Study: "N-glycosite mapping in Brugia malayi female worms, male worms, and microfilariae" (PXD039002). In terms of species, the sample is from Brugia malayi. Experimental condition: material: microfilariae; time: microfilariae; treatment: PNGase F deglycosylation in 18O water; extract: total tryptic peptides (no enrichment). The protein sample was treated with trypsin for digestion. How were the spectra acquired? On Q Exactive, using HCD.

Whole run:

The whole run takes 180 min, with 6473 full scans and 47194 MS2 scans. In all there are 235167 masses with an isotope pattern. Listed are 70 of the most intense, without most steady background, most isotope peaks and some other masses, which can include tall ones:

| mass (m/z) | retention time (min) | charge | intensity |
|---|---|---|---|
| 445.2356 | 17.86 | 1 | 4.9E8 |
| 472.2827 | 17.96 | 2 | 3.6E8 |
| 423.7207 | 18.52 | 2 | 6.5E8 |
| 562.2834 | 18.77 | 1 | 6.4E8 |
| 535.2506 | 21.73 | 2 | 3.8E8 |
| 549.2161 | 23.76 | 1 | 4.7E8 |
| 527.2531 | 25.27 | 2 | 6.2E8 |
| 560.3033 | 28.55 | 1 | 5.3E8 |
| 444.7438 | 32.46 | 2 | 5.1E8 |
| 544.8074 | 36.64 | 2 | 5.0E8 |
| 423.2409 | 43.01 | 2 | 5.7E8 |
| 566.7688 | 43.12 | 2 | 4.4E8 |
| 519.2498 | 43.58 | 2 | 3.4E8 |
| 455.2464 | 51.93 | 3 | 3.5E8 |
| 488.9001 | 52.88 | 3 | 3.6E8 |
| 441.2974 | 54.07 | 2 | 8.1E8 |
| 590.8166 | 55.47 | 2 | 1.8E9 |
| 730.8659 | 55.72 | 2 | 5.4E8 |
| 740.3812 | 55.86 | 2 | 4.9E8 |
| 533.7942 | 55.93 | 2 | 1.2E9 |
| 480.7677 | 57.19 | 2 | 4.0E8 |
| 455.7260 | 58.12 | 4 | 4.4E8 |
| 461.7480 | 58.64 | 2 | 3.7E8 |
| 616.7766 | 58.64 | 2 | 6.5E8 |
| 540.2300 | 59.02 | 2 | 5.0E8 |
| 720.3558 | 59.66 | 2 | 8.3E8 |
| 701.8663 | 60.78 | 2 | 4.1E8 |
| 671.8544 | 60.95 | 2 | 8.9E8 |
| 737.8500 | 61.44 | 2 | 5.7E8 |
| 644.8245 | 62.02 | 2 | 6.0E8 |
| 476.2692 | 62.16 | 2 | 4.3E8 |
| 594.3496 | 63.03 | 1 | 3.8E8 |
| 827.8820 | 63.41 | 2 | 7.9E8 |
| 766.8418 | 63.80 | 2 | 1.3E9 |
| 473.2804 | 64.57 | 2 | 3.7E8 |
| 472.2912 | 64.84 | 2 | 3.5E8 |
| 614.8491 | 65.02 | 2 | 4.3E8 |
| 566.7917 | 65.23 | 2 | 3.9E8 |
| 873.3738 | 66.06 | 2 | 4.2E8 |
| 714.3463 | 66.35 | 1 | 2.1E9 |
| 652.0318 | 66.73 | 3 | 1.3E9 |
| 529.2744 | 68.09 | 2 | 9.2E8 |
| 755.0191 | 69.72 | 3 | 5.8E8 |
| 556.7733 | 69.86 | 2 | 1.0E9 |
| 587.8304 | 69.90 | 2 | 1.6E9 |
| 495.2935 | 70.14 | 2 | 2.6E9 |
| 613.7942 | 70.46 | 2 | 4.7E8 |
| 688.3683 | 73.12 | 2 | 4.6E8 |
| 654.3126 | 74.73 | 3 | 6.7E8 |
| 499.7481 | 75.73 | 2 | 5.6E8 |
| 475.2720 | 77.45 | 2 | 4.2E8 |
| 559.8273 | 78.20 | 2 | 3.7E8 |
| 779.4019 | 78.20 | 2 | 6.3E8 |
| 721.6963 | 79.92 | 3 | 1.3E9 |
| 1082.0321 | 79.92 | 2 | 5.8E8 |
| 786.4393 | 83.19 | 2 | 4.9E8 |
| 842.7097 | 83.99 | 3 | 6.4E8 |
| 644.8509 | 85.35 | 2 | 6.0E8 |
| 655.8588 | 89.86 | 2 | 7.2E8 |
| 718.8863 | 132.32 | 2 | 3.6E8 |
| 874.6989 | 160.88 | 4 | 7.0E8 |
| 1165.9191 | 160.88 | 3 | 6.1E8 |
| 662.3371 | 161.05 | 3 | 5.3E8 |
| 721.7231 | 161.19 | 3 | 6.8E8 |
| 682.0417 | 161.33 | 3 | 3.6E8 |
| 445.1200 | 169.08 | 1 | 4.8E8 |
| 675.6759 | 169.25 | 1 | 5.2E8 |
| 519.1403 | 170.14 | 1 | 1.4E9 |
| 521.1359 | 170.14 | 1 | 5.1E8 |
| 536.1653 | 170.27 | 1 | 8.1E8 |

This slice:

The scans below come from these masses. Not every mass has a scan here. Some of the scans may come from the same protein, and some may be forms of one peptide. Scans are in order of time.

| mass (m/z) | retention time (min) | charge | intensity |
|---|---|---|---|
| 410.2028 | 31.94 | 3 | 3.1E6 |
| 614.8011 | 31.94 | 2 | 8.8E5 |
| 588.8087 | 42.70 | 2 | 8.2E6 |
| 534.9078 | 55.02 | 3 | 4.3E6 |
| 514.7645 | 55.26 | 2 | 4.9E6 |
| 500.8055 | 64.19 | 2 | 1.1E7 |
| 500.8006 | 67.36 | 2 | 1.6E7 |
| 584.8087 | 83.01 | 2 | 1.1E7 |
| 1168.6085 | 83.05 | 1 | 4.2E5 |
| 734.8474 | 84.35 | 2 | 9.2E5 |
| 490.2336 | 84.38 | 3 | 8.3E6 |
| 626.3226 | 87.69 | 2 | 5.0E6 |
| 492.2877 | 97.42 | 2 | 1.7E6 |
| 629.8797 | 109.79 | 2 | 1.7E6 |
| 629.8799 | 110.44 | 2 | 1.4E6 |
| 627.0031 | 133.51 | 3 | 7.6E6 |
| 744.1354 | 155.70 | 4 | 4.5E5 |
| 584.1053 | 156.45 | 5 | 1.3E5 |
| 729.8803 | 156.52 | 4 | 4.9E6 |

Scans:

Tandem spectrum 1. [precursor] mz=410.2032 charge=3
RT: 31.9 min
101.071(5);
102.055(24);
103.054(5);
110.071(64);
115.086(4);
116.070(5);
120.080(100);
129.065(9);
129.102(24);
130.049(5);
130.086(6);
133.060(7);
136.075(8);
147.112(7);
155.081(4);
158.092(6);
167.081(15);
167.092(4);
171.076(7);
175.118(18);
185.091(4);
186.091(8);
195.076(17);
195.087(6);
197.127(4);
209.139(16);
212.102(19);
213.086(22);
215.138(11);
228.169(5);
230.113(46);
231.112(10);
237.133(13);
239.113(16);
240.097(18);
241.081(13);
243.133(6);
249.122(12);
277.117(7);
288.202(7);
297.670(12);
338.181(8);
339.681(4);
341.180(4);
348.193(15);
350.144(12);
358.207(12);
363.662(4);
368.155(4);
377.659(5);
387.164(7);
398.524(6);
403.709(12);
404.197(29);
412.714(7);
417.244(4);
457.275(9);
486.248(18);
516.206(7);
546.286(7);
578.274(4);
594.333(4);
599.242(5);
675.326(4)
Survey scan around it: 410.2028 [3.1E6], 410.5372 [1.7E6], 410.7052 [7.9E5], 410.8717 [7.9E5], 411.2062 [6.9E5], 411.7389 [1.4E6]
Proposed sequence: QEFETHVKPN, 0.99
From: Receptor expression-enhancing protein (Bma-yop-1, A0A0I9N7K9)
What each peak is: 133.060 y1, 230.113 y2, 358.207 y3, 457.275 y4, 594.333 y5, 297.670 y5^2+, 348.193 y6^2+, 412.714 y7^2+, 486.248 y8^2+, 212.102 y2-18, 213.086 y2-17, 341.180 y3-17, 339.681 y6-17^2+, 403.709 y7-18^2+, 240.097 b2-18, 241.081 b2-17, 387.164 b3-18, 516.206 b4-18, 377.659 b6-18^2+, 101.071 a1, 404.197 precursor-18^3+, 209.139 internal HV-28, 228.169 internal VK, 237.133 internal HV, 239.113 internal TH, 249.122 internal EF-28, 277.117 internal EF, 338.181 internal THV, 350.144 internal ETH-18, 368.155 internal ETH, 102.055 imm E, 110.071 imm H, 120.080 imm F

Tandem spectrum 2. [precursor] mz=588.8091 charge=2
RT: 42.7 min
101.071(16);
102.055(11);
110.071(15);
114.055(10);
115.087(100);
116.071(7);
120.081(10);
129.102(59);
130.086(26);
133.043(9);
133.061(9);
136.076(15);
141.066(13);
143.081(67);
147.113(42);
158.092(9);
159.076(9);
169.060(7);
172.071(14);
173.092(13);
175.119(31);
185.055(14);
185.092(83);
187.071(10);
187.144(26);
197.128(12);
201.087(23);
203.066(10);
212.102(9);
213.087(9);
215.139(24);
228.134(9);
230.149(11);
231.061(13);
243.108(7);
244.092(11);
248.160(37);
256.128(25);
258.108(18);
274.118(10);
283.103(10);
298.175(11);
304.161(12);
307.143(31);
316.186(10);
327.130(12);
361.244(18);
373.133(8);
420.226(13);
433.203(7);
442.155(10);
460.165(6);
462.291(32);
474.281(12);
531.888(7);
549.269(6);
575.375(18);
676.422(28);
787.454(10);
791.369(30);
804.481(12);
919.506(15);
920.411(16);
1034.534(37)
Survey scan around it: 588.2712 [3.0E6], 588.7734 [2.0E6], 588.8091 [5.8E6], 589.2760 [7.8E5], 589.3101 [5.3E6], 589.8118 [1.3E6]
Proposed sequence: AADDQTLTLTK, 0.99
From: Dolichyl-diphosphooligosaccharide--protein glycosyltransferase 48 kDa subunit (Bma-ostb-1, A0A0J9Y925)
What each peak is: 147.113 y1, 248.160 y2, 361.244 y3, 462.291 y4, 575.375 y5, 676.422 y6, 804.481 y7, 919.506 y8, 1034.534 y9, 143.081 b2, 258.108 b3, 373.133 b4, 129.102 y1-18, 130.086 y1-17, 230.149 y2-18, 787.454 y7-17, 115.087 a2, 298.175 internal TLT-18, 316.186 internal TLT, 460.165 internal DDQT, 101.071 imm Q

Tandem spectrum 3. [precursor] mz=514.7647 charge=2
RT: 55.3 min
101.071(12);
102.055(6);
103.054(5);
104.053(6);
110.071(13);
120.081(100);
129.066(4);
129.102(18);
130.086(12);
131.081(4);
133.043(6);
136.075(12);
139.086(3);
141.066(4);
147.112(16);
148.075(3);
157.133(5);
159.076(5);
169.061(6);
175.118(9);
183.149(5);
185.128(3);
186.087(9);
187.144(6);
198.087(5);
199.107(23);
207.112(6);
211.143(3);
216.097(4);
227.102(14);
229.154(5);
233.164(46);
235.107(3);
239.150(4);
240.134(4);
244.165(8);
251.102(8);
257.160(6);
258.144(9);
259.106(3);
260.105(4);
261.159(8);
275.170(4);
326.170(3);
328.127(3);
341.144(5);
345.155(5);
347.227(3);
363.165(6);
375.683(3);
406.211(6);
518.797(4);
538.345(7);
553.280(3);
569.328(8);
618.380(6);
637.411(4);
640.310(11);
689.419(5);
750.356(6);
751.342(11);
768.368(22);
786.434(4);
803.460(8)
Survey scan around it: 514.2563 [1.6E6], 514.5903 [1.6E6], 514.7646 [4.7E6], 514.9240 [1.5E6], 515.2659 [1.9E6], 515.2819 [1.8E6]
Proposed sequence: FIQSFMQK, 0.99
From: Receptor expression-enhancing protein (Bma-yop-1, A0A0I9N7K9)
What each peak is: 147.112 y1, 275.170 y2, 406.211 y3, 553.280 y4, 640.310 y5, 768.368 y6, 261.159 b2, 129.102 y1-18, 130.086 y1-17, 257.160 y2-18, 258.144 y2-17, 750.356 y6-18, 751.342 y6-17, 375.683 y6-18^2+, 233.164 a2, 198.087 internal QS-18, 207.112 internal SF-28, 216.097 internal QS, 235.107 internal SF, 260.105 internal MQ, 345.155 internal QSF-18, 363.165 internal QSF, 101.071 imm Q, 104.053 imm M, 120.081 imm F

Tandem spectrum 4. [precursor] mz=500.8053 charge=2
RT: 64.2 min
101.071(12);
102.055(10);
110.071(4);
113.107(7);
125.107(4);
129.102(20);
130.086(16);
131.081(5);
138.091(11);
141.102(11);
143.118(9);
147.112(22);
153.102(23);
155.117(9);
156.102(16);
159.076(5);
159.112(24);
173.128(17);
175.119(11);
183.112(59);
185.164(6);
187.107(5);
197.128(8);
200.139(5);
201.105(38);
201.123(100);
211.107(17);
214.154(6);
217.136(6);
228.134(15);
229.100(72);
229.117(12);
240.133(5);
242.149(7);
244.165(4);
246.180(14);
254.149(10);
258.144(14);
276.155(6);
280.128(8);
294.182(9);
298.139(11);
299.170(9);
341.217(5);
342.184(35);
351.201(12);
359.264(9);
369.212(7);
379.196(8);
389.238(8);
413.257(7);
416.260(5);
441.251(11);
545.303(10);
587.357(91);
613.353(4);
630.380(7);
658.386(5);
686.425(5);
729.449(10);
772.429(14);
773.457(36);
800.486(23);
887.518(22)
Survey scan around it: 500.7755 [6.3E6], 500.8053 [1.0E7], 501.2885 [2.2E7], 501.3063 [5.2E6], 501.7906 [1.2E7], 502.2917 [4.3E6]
Proposed sequence: LSAVQLLEK, 0.99
From: Eukaryotic translation initiation factor 3 subunit M (bma-cif-1, A0A1I9G4D4)
What each peak is: 147.112 y1, 276.155 y2, 389.238 y3, 630.380 y5, 729.449 y6, 800.486 y7, 887.518 y8, 201.123 b2, 129.102 y1-18, 130.086 y1-17, 258.144 y2-18, 613.353 y5-17, 183.112 b2-18, 254.149 b3-18, 173.128 a2, 244.165 a3, 299.170 internal AVQ, 341.217 internal VQL, 101.071 imm Q, 102.055 imm E

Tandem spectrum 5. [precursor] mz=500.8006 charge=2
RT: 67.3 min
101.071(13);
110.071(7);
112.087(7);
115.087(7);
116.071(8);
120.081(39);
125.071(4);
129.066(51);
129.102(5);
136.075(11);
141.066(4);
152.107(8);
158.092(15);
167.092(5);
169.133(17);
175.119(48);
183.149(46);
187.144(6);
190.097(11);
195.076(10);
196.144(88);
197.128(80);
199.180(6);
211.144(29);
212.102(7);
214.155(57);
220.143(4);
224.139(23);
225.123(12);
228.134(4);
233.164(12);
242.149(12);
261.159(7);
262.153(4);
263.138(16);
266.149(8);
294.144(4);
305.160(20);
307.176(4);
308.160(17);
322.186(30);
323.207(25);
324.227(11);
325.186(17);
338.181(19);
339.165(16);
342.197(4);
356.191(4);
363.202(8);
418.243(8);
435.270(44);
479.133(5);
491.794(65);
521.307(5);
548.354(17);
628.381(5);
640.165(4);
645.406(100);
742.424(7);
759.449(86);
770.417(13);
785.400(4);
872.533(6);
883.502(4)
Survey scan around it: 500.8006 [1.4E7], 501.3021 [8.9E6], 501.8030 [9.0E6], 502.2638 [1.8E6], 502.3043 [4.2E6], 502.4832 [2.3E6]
Proposed sequence: QINPILFR, 0.99
From: Dolichyl-diphosphooligosaccharide--protein glycosyltransferase 48 kDa subunit (Bma-ostb-1, A0A0J9Y925)
What each peak is: 175.119 y1, 322.186 y2, 435.270 y3, 548.354 y4, 645.406 y5, 323.207 y5^2+, 759.449 y6, 872.533 y7, 242.149 b2, 356.191 b3, 158.092 y1-17, 305.160 y2-17, 418.243 y3-17, 628.381 y5-17, 742.424 y6-17, 224.139 b2-18, 225.123 b2-17, 338.181 b3-18, 339.165 b3-17, 101.071 a1, 214.155 a2, 491.794 precursor-18^2+, 183.149 internal PI-28, 211.144 internal PI, 212.102 internal NP, 228.134 internal IN, 233.164 internal LF-28, 261.159 internal LF, 324.227 internal PIL, 325.186 internal INP, 112.087 imm R-17, 120.081 imm F

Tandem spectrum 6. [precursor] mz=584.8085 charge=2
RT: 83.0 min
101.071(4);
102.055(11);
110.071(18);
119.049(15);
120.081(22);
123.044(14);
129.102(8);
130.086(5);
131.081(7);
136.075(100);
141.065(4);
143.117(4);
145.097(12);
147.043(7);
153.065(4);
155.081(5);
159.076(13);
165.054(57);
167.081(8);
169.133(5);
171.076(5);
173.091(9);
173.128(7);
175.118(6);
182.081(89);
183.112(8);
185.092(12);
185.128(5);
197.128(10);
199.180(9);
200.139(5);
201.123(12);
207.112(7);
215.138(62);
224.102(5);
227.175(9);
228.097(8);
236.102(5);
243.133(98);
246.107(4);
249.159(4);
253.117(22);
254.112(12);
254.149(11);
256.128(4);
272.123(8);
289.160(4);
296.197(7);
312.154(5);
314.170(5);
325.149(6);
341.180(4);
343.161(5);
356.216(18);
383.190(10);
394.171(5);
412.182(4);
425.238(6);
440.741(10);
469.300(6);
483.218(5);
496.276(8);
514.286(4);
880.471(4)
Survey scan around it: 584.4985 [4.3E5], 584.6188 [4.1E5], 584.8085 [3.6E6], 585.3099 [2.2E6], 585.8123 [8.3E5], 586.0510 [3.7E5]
Proposed sequence: LEILSASTTAY, 0.99
From: Dolichyl-diphosphooligosaccharide--protein glycosyltransferase 48 kDa subunit (Bma-ostb-1, A0A0J9Y925)
What each peak is: 182.081 y1, 253.117 y2, 243.133 b2, 356.216 b3, 469.300 b4, 215.138 a2, 131.081 internal SA-28, 141.065 internal SA-18, 145.097 internal TA-28, 155.081 internal TA-18, 159.076 internal SA, 173.091 internal TA, 173.128 internal LS-28, 183.112 internal LS-18, 199.180 internal IL-28, 201.123 internal LS, 227.175 internal IL, 228.097 internal SAS-18, 246.107 internal SAS, 102.055 imm E, 136.075 imm Y

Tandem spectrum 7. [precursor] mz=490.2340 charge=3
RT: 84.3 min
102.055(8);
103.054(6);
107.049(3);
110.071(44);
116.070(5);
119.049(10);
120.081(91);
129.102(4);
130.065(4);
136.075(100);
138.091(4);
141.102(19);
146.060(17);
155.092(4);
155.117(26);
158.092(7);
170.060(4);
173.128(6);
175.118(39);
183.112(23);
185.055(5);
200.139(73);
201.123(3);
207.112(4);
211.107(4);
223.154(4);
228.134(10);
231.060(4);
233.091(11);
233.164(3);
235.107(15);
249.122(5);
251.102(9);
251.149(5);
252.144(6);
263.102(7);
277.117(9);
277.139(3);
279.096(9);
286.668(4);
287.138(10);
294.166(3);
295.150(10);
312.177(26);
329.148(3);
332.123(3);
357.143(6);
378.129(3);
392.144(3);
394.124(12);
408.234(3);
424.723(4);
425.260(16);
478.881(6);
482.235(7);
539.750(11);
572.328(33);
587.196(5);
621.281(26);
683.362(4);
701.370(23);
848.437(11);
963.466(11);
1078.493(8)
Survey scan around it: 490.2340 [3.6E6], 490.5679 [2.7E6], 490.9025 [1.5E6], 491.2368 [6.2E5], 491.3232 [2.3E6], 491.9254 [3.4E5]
Proposed sequence: NIYDDFEFIHR, 0.99
From: NADH dehydrogenase [ubiquinone] 1 alpha subcomplex subunit 13 (Bm2552, A0A0K0J6H0)
What each peak is: 175.118 y1, 312.177 y2, 425.260 y3, 572.328 y4, 286.668 y4^2+, 701.370 y5, 848.437 y6, 424.723 y6^2+, 963.466 y7, 482.235 y7^2+, 1078.493 y8, 539.750 y8^2+, 621.281 y9^2+, 228.134 b2, 158.092 y1-17, 294.166 y2-18, 295.150 y2-17, 408.234 y3-17, 683.362 y5-18, 211.107 b2-17, 200.139 a2, 223.154 internal IH-28, 231.060 internal DD, 235.107 internal DF-28, 249.122 internal FE-28, 251.102 internal YD-28, 251.149 internal IH, 263.102 internal DF, 277.117 internal FE, 279.096 internal YD, 378.129 internal DDF, 392.144 internal DFE, 394.124 internal YDD, 102.055 imm E, 110.071 imm H, 120.081 imm F, 136.075 imm Y

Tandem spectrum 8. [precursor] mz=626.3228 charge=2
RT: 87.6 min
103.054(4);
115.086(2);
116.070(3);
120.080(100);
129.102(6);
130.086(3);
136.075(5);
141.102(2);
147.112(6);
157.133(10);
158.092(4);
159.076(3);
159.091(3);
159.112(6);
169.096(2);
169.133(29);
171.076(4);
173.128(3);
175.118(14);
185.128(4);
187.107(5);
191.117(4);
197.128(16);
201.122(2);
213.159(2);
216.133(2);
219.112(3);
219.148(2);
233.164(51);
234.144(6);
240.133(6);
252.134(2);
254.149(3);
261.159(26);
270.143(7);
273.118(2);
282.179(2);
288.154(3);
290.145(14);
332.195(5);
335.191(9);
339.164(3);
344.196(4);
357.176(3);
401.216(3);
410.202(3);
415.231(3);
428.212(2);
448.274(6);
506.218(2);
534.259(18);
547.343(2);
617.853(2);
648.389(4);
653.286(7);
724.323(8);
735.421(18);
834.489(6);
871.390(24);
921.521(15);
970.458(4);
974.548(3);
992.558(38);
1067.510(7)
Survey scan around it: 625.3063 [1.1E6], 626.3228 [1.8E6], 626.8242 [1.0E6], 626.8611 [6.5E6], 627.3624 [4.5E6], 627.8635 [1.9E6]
Proposed sequence: ALPVFAFTDDR, 0.99
From: Eukaryotic translation initiation factor 3 subunit M (bma-cif-1, A0A1I9G4D4)
What each peak is: 175.118 y1, 290.145 y2, 506.218 y4, 653.286 y5, 724.323 y6, 871.390 y7, 970.458 y8, 1067.510 y9, 534.259 y9^2+, 185.128 b2, 282.179 b3, 158.092 y1-17, 273.118 y2-17, 157.133 a2, 344.196 internal PVF, 415.231 internal PVFA, 120.080 imm F
Likely interfering peptide: FLASVSTVLTSK, charge 2, m/z 626.86; its peaks: 147.112 y1, 234.144 y2, 261.159 b2, 332.195 b3, 335.191 y3, 448.274 y4, 547.343 y5, 648.389 y6, 735.421 y7, 834.489 y8, 921.521 y9, 992.558 y10

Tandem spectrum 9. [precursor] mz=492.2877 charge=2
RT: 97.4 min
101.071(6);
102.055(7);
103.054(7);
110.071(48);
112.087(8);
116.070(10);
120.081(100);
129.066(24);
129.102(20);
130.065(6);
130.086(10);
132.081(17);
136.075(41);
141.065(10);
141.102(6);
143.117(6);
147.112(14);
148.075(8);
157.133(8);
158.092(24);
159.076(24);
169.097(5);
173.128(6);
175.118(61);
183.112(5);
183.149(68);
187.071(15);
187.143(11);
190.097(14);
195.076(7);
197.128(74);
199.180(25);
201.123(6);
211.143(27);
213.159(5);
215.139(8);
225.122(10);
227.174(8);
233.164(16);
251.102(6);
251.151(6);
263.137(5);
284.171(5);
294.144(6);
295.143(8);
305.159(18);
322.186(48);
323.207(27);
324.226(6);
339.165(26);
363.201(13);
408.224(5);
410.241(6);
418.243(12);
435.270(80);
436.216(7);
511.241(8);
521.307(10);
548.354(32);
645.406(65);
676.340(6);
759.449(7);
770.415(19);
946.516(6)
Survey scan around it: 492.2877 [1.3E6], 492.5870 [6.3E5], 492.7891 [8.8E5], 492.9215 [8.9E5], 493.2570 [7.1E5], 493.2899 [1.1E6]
Compared with scan 5, this peptide measures about 17.03 Da lighter. The peaks in common include scan 5's y1, y2, y3, y4, y5, y5^2+ and y6. Shifted by that mass: scan 5's b2 to 225.122, b3 to 339.165.
Proposed sequence: [Gln->pyro-Glu]-QINPILFR, 0.99
From: Dolichyl-diphosphooligosaccharide--protein glycosyltransferase 48 kDa subunit (Bma-ostb-1, A0A0J9Y925)
What each peak is: 175.118 y1, 322.186 y2, 435.270 y3, 548.354 y4, 645.406 y5, 323.207 y5^2+, 759.449 y6, 225.122 b2, 339.165 b3, 436.216 b4, 158.092 y1-17, 305.159 y2-17, 418.243 y3-17, 197.128 a2, 408.224 a4, 183.149 internal PI-28, 199.180 internal IL-28, 211.143 internal PI, 227.174 internal IL, 324.226 internal PIL, 101.071 imm Q, 112.087 imm R-17, 120.081 imm F

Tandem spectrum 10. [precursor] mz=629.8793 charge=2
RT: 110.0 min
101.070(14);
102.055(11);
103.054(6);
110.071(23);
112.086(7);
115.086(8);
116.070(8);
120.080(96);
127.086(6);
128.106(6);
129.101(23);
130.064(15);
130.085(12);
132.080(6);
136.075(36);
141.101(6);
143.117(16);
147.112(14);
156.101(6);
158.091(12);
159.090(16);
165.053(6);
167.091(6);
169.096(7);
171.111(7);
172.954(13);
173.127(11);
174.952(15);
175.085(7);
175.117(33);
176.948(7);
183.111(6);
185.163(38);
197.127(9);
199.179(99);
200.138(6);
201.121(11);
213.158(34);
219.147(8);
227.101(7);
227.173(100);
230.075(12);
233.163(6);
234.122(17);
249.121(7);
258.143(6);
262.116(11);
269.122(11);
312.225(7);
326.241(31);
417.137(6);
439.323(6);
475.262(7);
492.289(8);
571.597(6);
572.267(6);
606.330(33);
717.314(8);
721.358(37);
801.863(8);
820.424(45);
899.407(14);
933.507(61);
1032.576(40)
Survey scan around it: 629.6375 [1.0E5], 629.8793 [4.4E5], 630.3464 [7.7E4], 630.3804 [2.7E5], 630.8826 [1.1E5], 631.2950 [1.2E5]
Proposed sequence: ILVLVDNFGIR, 0.99
From: Dolichyl-diphosphooligosaccharide--protein glycosyltransferase 48 kDa subunit (Bma-ostb-1, A0A0J9Y925)
What each peak is: 175.117 y1, 492.289 y4, 606.330 y5, 721.358 y6, 820.424 y7, 933.507 y8, 1032.576 y9, 227.173 b2, 326.241 b3, 439.323 b4, 158.091 y1-17, 475.262 y4-17, 199.179 a2, 143.117 internal GI-28, 171.111 internal GI, 185.163 internal LV-28, 213.158 internal LV, 230.075 internal DN, 234.122 internal NF-28, 262.116 internal NF, 312.225 internal VLV, 112.086 imm R-17, 120.080 imm F

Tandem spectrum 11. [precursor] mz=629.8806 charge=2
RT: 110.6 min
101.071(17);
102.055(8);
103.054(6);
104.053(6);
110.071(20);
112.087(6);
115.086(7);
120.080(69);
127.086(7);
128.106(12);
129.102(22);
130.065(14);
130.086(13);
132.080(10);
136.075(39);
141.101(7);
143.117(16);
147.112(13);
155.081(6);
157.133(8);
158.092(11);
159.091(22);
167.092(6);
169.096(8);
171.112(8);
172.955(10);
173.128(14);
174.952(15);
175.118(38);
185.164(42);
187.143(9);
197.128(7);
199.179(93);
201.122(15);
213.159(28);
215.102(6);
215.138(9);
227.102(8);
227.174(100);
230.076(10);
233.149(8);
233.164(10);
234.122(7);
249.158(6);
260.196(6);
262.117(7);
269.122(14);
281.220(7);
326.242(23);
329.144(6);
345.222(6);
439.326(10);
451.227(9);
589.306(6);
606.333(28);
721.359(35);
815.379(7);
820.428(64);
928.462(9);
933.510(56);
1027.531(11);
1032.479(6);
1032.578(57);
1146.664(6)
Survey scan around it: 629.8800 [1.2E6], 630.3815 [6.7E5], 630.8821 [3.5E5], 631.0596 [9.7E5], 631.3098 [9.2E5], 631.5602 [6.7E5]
Same precursor as scan 10. The peaks in common include scan 10's b3, b4, y1, y5, y6, y7, y8 and y9.
Proposed sequence: ILVLVDNFGIR, 0.99
From: Dolichyl-diphosphooligosaccharide--protein glycosyltransferase 48 kDa subunit (Bma-ostb-1, A0A0J9Y925)
What each peak is: 175.118 y1, 345.222 y3, 606.333 y5, 721.359 y6, 820.428 y7, 933.510 y8, 1032.578 y9, 227.174 b2, 326.242 b3, 439.326 b4, 158.092 y1-17, 589.306 y5-17, 199.179 a2, 143.117 internal GI-28, 171.112 internal GI, 185.164 internal LV-28, 213.159 internal LV, 215.102 internal VD, 230.076 internal DN, 234.122 internal NF-28, 262.117 internal NF, 329.144 internal VDN, 112.087 imm R-17, 120.080 imm F

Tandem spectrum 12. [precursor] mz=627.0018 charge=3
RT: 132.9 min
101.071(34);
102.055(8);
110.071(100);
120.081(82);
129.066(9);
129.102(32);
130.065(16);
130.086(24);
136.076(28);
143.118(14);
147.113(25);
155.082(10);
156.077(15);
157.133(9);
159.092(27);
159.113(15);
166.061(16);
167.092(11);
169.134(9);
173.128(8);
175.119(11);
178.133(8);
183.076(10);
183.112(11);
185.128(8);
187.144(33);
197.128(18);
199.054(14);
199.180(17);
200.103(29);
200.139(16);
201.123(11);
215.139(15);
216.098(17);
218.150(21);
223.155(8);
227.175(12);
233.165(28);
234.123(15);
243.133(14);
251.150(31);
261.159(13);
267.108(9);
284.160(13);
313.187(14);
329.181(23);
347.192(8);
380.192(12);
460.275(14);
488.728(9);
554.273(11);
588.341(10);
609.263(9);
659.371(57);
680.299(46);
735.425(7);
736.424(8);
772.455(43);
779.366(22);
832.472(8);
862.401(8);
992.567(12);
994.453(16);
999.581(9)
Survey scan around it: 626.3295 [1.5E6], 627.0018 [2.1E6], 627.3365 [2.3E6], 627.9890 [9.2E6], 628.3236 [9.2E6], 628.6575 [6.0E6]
Proposed sequence: LHEDNAVTNLLAQIEAK, 0.99
From: Receptor expression-enhancing protein (Bma-yop-1, A0A0I9N7K9)
What each peak is: 147.113 y1, 218.150 y2, 347.192 y3, 460.275 y4, 659.371 y6, 772.455 y7, 999.581 y9, 251.150 b2, 380.192 b3, 609.263 b5, 680.299 b6, 779.366 b7, 994.453 b9, 554.273 b10^2+, 129.102 y1-18, 130.086 y1-17, 200.139 y2-18, 201.123 y2-17, 329.181 y3-18, 862.401 b8-18, 488.728 b9-18^2+, 223.155 a2, 157.133 internal LA-28, 185.128 internal LA, 199.180 internal LL-28, 200.103 internal AQ, 215.139 internal IE-28, 216.098 internal TN, 227.175 internal LL, 243.133 internal IE, 267.108 internal HE, 313.187 internal LAQ, 101.071 imm Q, 102.055 imm E, 110.071 imm H

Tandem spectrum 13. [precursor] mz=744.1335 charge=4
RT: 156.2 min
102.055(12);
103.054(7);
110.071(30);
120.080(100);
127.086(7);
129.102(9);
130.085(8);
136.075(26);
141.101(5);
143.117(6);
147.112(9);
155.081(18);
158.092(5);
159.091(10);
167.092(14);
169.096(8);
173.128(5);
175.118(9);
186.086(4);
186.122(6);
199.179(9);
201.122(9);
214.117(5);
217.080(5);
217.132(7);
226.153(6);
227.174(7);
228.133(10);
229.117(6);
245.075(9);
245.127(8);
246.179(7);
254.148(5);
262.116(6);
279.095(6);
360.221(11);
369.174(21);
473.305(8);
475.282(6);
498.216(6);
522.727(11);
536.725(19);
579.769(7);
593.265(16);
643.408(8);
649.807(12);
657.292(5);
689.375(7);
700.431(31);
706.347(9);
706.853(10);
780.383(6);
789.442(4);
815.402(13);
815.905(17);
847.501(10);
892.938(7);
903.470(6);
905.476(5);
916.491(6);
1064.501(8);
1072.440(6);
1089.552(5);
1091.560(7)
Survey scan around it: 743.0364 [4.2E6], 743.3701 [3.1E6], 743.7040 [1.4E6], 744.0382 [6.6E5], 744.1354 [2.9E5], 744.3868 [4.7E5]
Proposed sequence: YGEH[Carbamidomethyl]LYDHLIIFAPGVDEFGGLINVK, 0.40 / [Carbamidomethyl]-YGEHLYDHLIIFAPGVDEFGGLINVK, 0.20 / other, 0.40
From: Dolichyl-diphosphooligosaccharide--protein glycosyltransferase 48 kDa subunit (Bma-ostb-1, A0A0J9Y925), if the peptide is right
What each peak is (top candidate): 147.112 y1, 246.179 y2, 360.221 y3, 473.305 y4, 643.408 y6, 700.431 y7, 847.501 y8, 1091.560 y10, 657.292 b5, 1072.440 b8, 536.725 b8^2+, 593.265 b9^2+, 649.807 b10^2+, 706.347 b11^2+, 815.402 b13^2+, 129.102 y1-18, 130.085 y1-17, 127.086 internal PG-28, 141.101 internal AP-28, 155.081 internal PG, 169.096 internal AP, 186.122 internal NV-28, 199.179 internal LI-28, 214.117 internal NV, 217.080 internal DE-28, 227.174 internal LI, 228.133 internal IN, 245.075 internal DE, 254.148 internal PGV, 262.116 internal FGG, 279.095 internal YD, 369.174 internal PGVD, 498.216 internal PGVDE, 102.055 imm E, 110.071 imm H, 120.080 imm F, 136.075 imm Y, 706.853 b11^2+ M+1, 815.905 b13^2+ M+1

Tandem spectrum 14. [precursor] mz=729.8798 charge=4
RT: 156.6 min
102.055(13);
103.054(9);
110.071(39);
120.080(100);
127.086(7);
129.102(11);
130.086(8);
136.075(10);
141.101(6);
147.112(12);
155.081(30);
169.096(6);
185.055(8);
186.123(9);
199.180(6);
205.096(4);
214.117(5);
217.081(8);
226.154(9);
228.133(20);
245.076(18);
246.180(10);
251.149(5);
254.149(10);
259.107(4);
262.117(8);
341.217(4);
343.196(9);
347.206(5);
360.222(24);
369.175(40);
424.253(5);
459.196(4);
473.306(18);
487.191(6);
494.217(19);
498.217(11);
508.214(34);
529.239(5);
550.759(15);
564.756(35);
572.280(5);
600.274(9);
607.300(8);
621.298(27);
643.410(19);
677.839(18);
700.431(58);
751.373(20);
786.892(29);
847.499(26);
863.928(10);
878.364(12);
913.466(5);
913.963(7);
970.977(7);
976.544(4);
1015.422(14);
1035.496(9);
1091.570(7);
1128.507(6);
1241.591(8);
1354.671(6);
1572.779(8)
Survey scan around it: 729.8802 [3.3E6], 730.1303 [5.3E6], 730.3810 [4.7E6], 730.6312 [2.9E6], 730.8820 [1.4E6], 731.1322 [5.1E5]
Proposed sequence: YGEHLYDHLIIFAPGVDEFGGLINVK, 0.99
From: Dolichyl-diphosphooligosaccharide--protein glycosyltransferase 48 kDa subunit (Bma-ostb-1, A0A0J9Y925)
What each peak is: 147.112 y1, 246.180 y2, 360.222 y3, 473.306 y4, 643.410 y6, 700.431 y7, 847.499 y8, 424.253 y8^2+, 976.544 y9, 1091.570 y10, 487.191 b4, 600.274 b5, 878.364 b7, 1015.422 b8, 508.214 b8^2+, 1128.507 b9, 564.756 b9^2+, 1241.591 b10, 621.298 b10^2+, 1354.671 b11, 677.839 b11^2+, 751.373 b12^2+, 1572.779 b13, 786.892 b13^2+, 863.928 b15^2+, 913.466 b16^2+, 970.977 b17^2+, 1035.496 b18^2+, 129.102 y1-18, 130.086 y1-17, 343.196 y3-17, 459.196 a4, 572.280 a5, 127.086 internal PG-28, 141.101 internal AP-28, 155.081 internal PG, 169.096 internal AP, 186.123 internal NV-28, 205.096 internal FG, 214.117 internal NV, 217.081 internal DE-28, 228.133 internal IN, 245.076 internal DE, 251.149 internal HL, 254.149 internal PGV, 262.117 internal FGG, 341.217 internal LIN, 369.175 internal PGVD, 498.217 internal PGVDE, 529.239 internal HLYD, 102.055 imm E, 110.071 imm H, 120.080 imm F, 136.075 imm Y, 913.963 b16^2+ M+1

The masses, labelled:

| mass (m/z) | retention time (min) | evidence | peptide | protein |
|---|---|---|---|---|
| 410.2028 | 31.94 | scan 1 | QEFETHVKPN | Bma-yop-1 |
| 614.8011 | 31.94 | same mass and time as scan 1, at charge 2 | QEFETHVKPN | Bma-yop-1 |
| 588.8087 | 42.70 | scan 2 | AADDQTLTLTK | Bma-ostb-1 |
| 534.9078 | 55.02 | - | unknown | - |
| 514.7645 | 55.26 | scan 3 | FIQSFMQK | Bma-yop-1 |
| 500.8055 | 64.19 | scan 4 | LSAVQLLEK | bma-cif-1 |
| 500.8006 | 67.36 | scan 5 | QINPILFR | Bma-ostb-1 |
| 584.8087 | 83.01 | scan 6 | LEILSASTTAY | Bma-ostb-1 |
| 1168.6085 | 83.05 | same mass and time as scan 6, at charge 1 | LEILSASTTAY | Bma-ostb-1 |
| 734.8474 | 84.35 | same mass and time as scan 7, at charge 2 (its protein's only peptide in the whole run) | NIYDDFEFIHR | NADH dehydrogenase [ubiquinone] 1 alpha subcomplex subunit 13 (A0A0K0J6H0) (rests on one peptide) |
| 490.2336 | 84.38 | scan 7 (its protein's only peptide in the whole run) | NIYDDFEFIHR | NADH dehydrogenase [ubiquinone] 1 alpha subcomplex subunit 13 (A0A0K0J6H0) (rests on one peptide) |
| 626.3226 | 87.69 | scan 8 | ALPVFAFTDDR | bma-cif-1 |
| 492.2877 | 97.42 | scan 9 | [Gln->pyro-Glu]-QINPILFR | Bma-ostb-1 |
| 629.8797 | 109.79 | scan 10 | ILVLVDNFGIR | Bma-ostb-1 |
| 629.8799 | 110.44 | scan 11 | ILVLVDNFGIR | Bma-ostb-1 |
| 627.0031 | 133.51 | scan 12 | LHEDNAVTNLLAQIEAK | Bma-yop-1 |
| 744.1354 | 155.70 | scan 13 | YGEH[Carbamidomethyl]LYDHLIIFAPGVDEFGGLINVK (only a guess) | Bma-ostb-1, if the peptide is right |
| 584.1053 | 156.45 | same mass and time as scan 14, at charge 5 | YGEHLYDHLIIFAPGVDEFGGLINVK | Bma-ostb-1 |
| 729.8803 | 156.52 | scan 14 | YGEHLYDHLIIFAPGVDEFGGLINVK | Bma-ostb-1 |

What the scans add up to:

- Scans 1, 3 and 12: 3 peptides of Receptor expression-enhancing protein (Bma-yop-1, A0A0I9N7K9). These scans cover residues 18-34, 144-151 and 176-185 of its 185 residues.
- Scans 2, 5, 6, 9, 10, 11 and 14: 5 peptides of Dolichyl-diphosphooligosaccharide--protein glycosyltransferase 48 kDa subunit (Bma-ostb-1, A0A0J9Y925). These scans cover residues 27-37, 58-94, 173-180 and 194-204 of its 440 residues. Scan 13 may belong here too.
- Scans 4 and 8: 2 peptides of Eukaryotic translation initiation factor 3 subunit M (bma-cif-1, A0A1I9G4D4). These scans cover residues 6-16 and 235-243 of its 409 residues.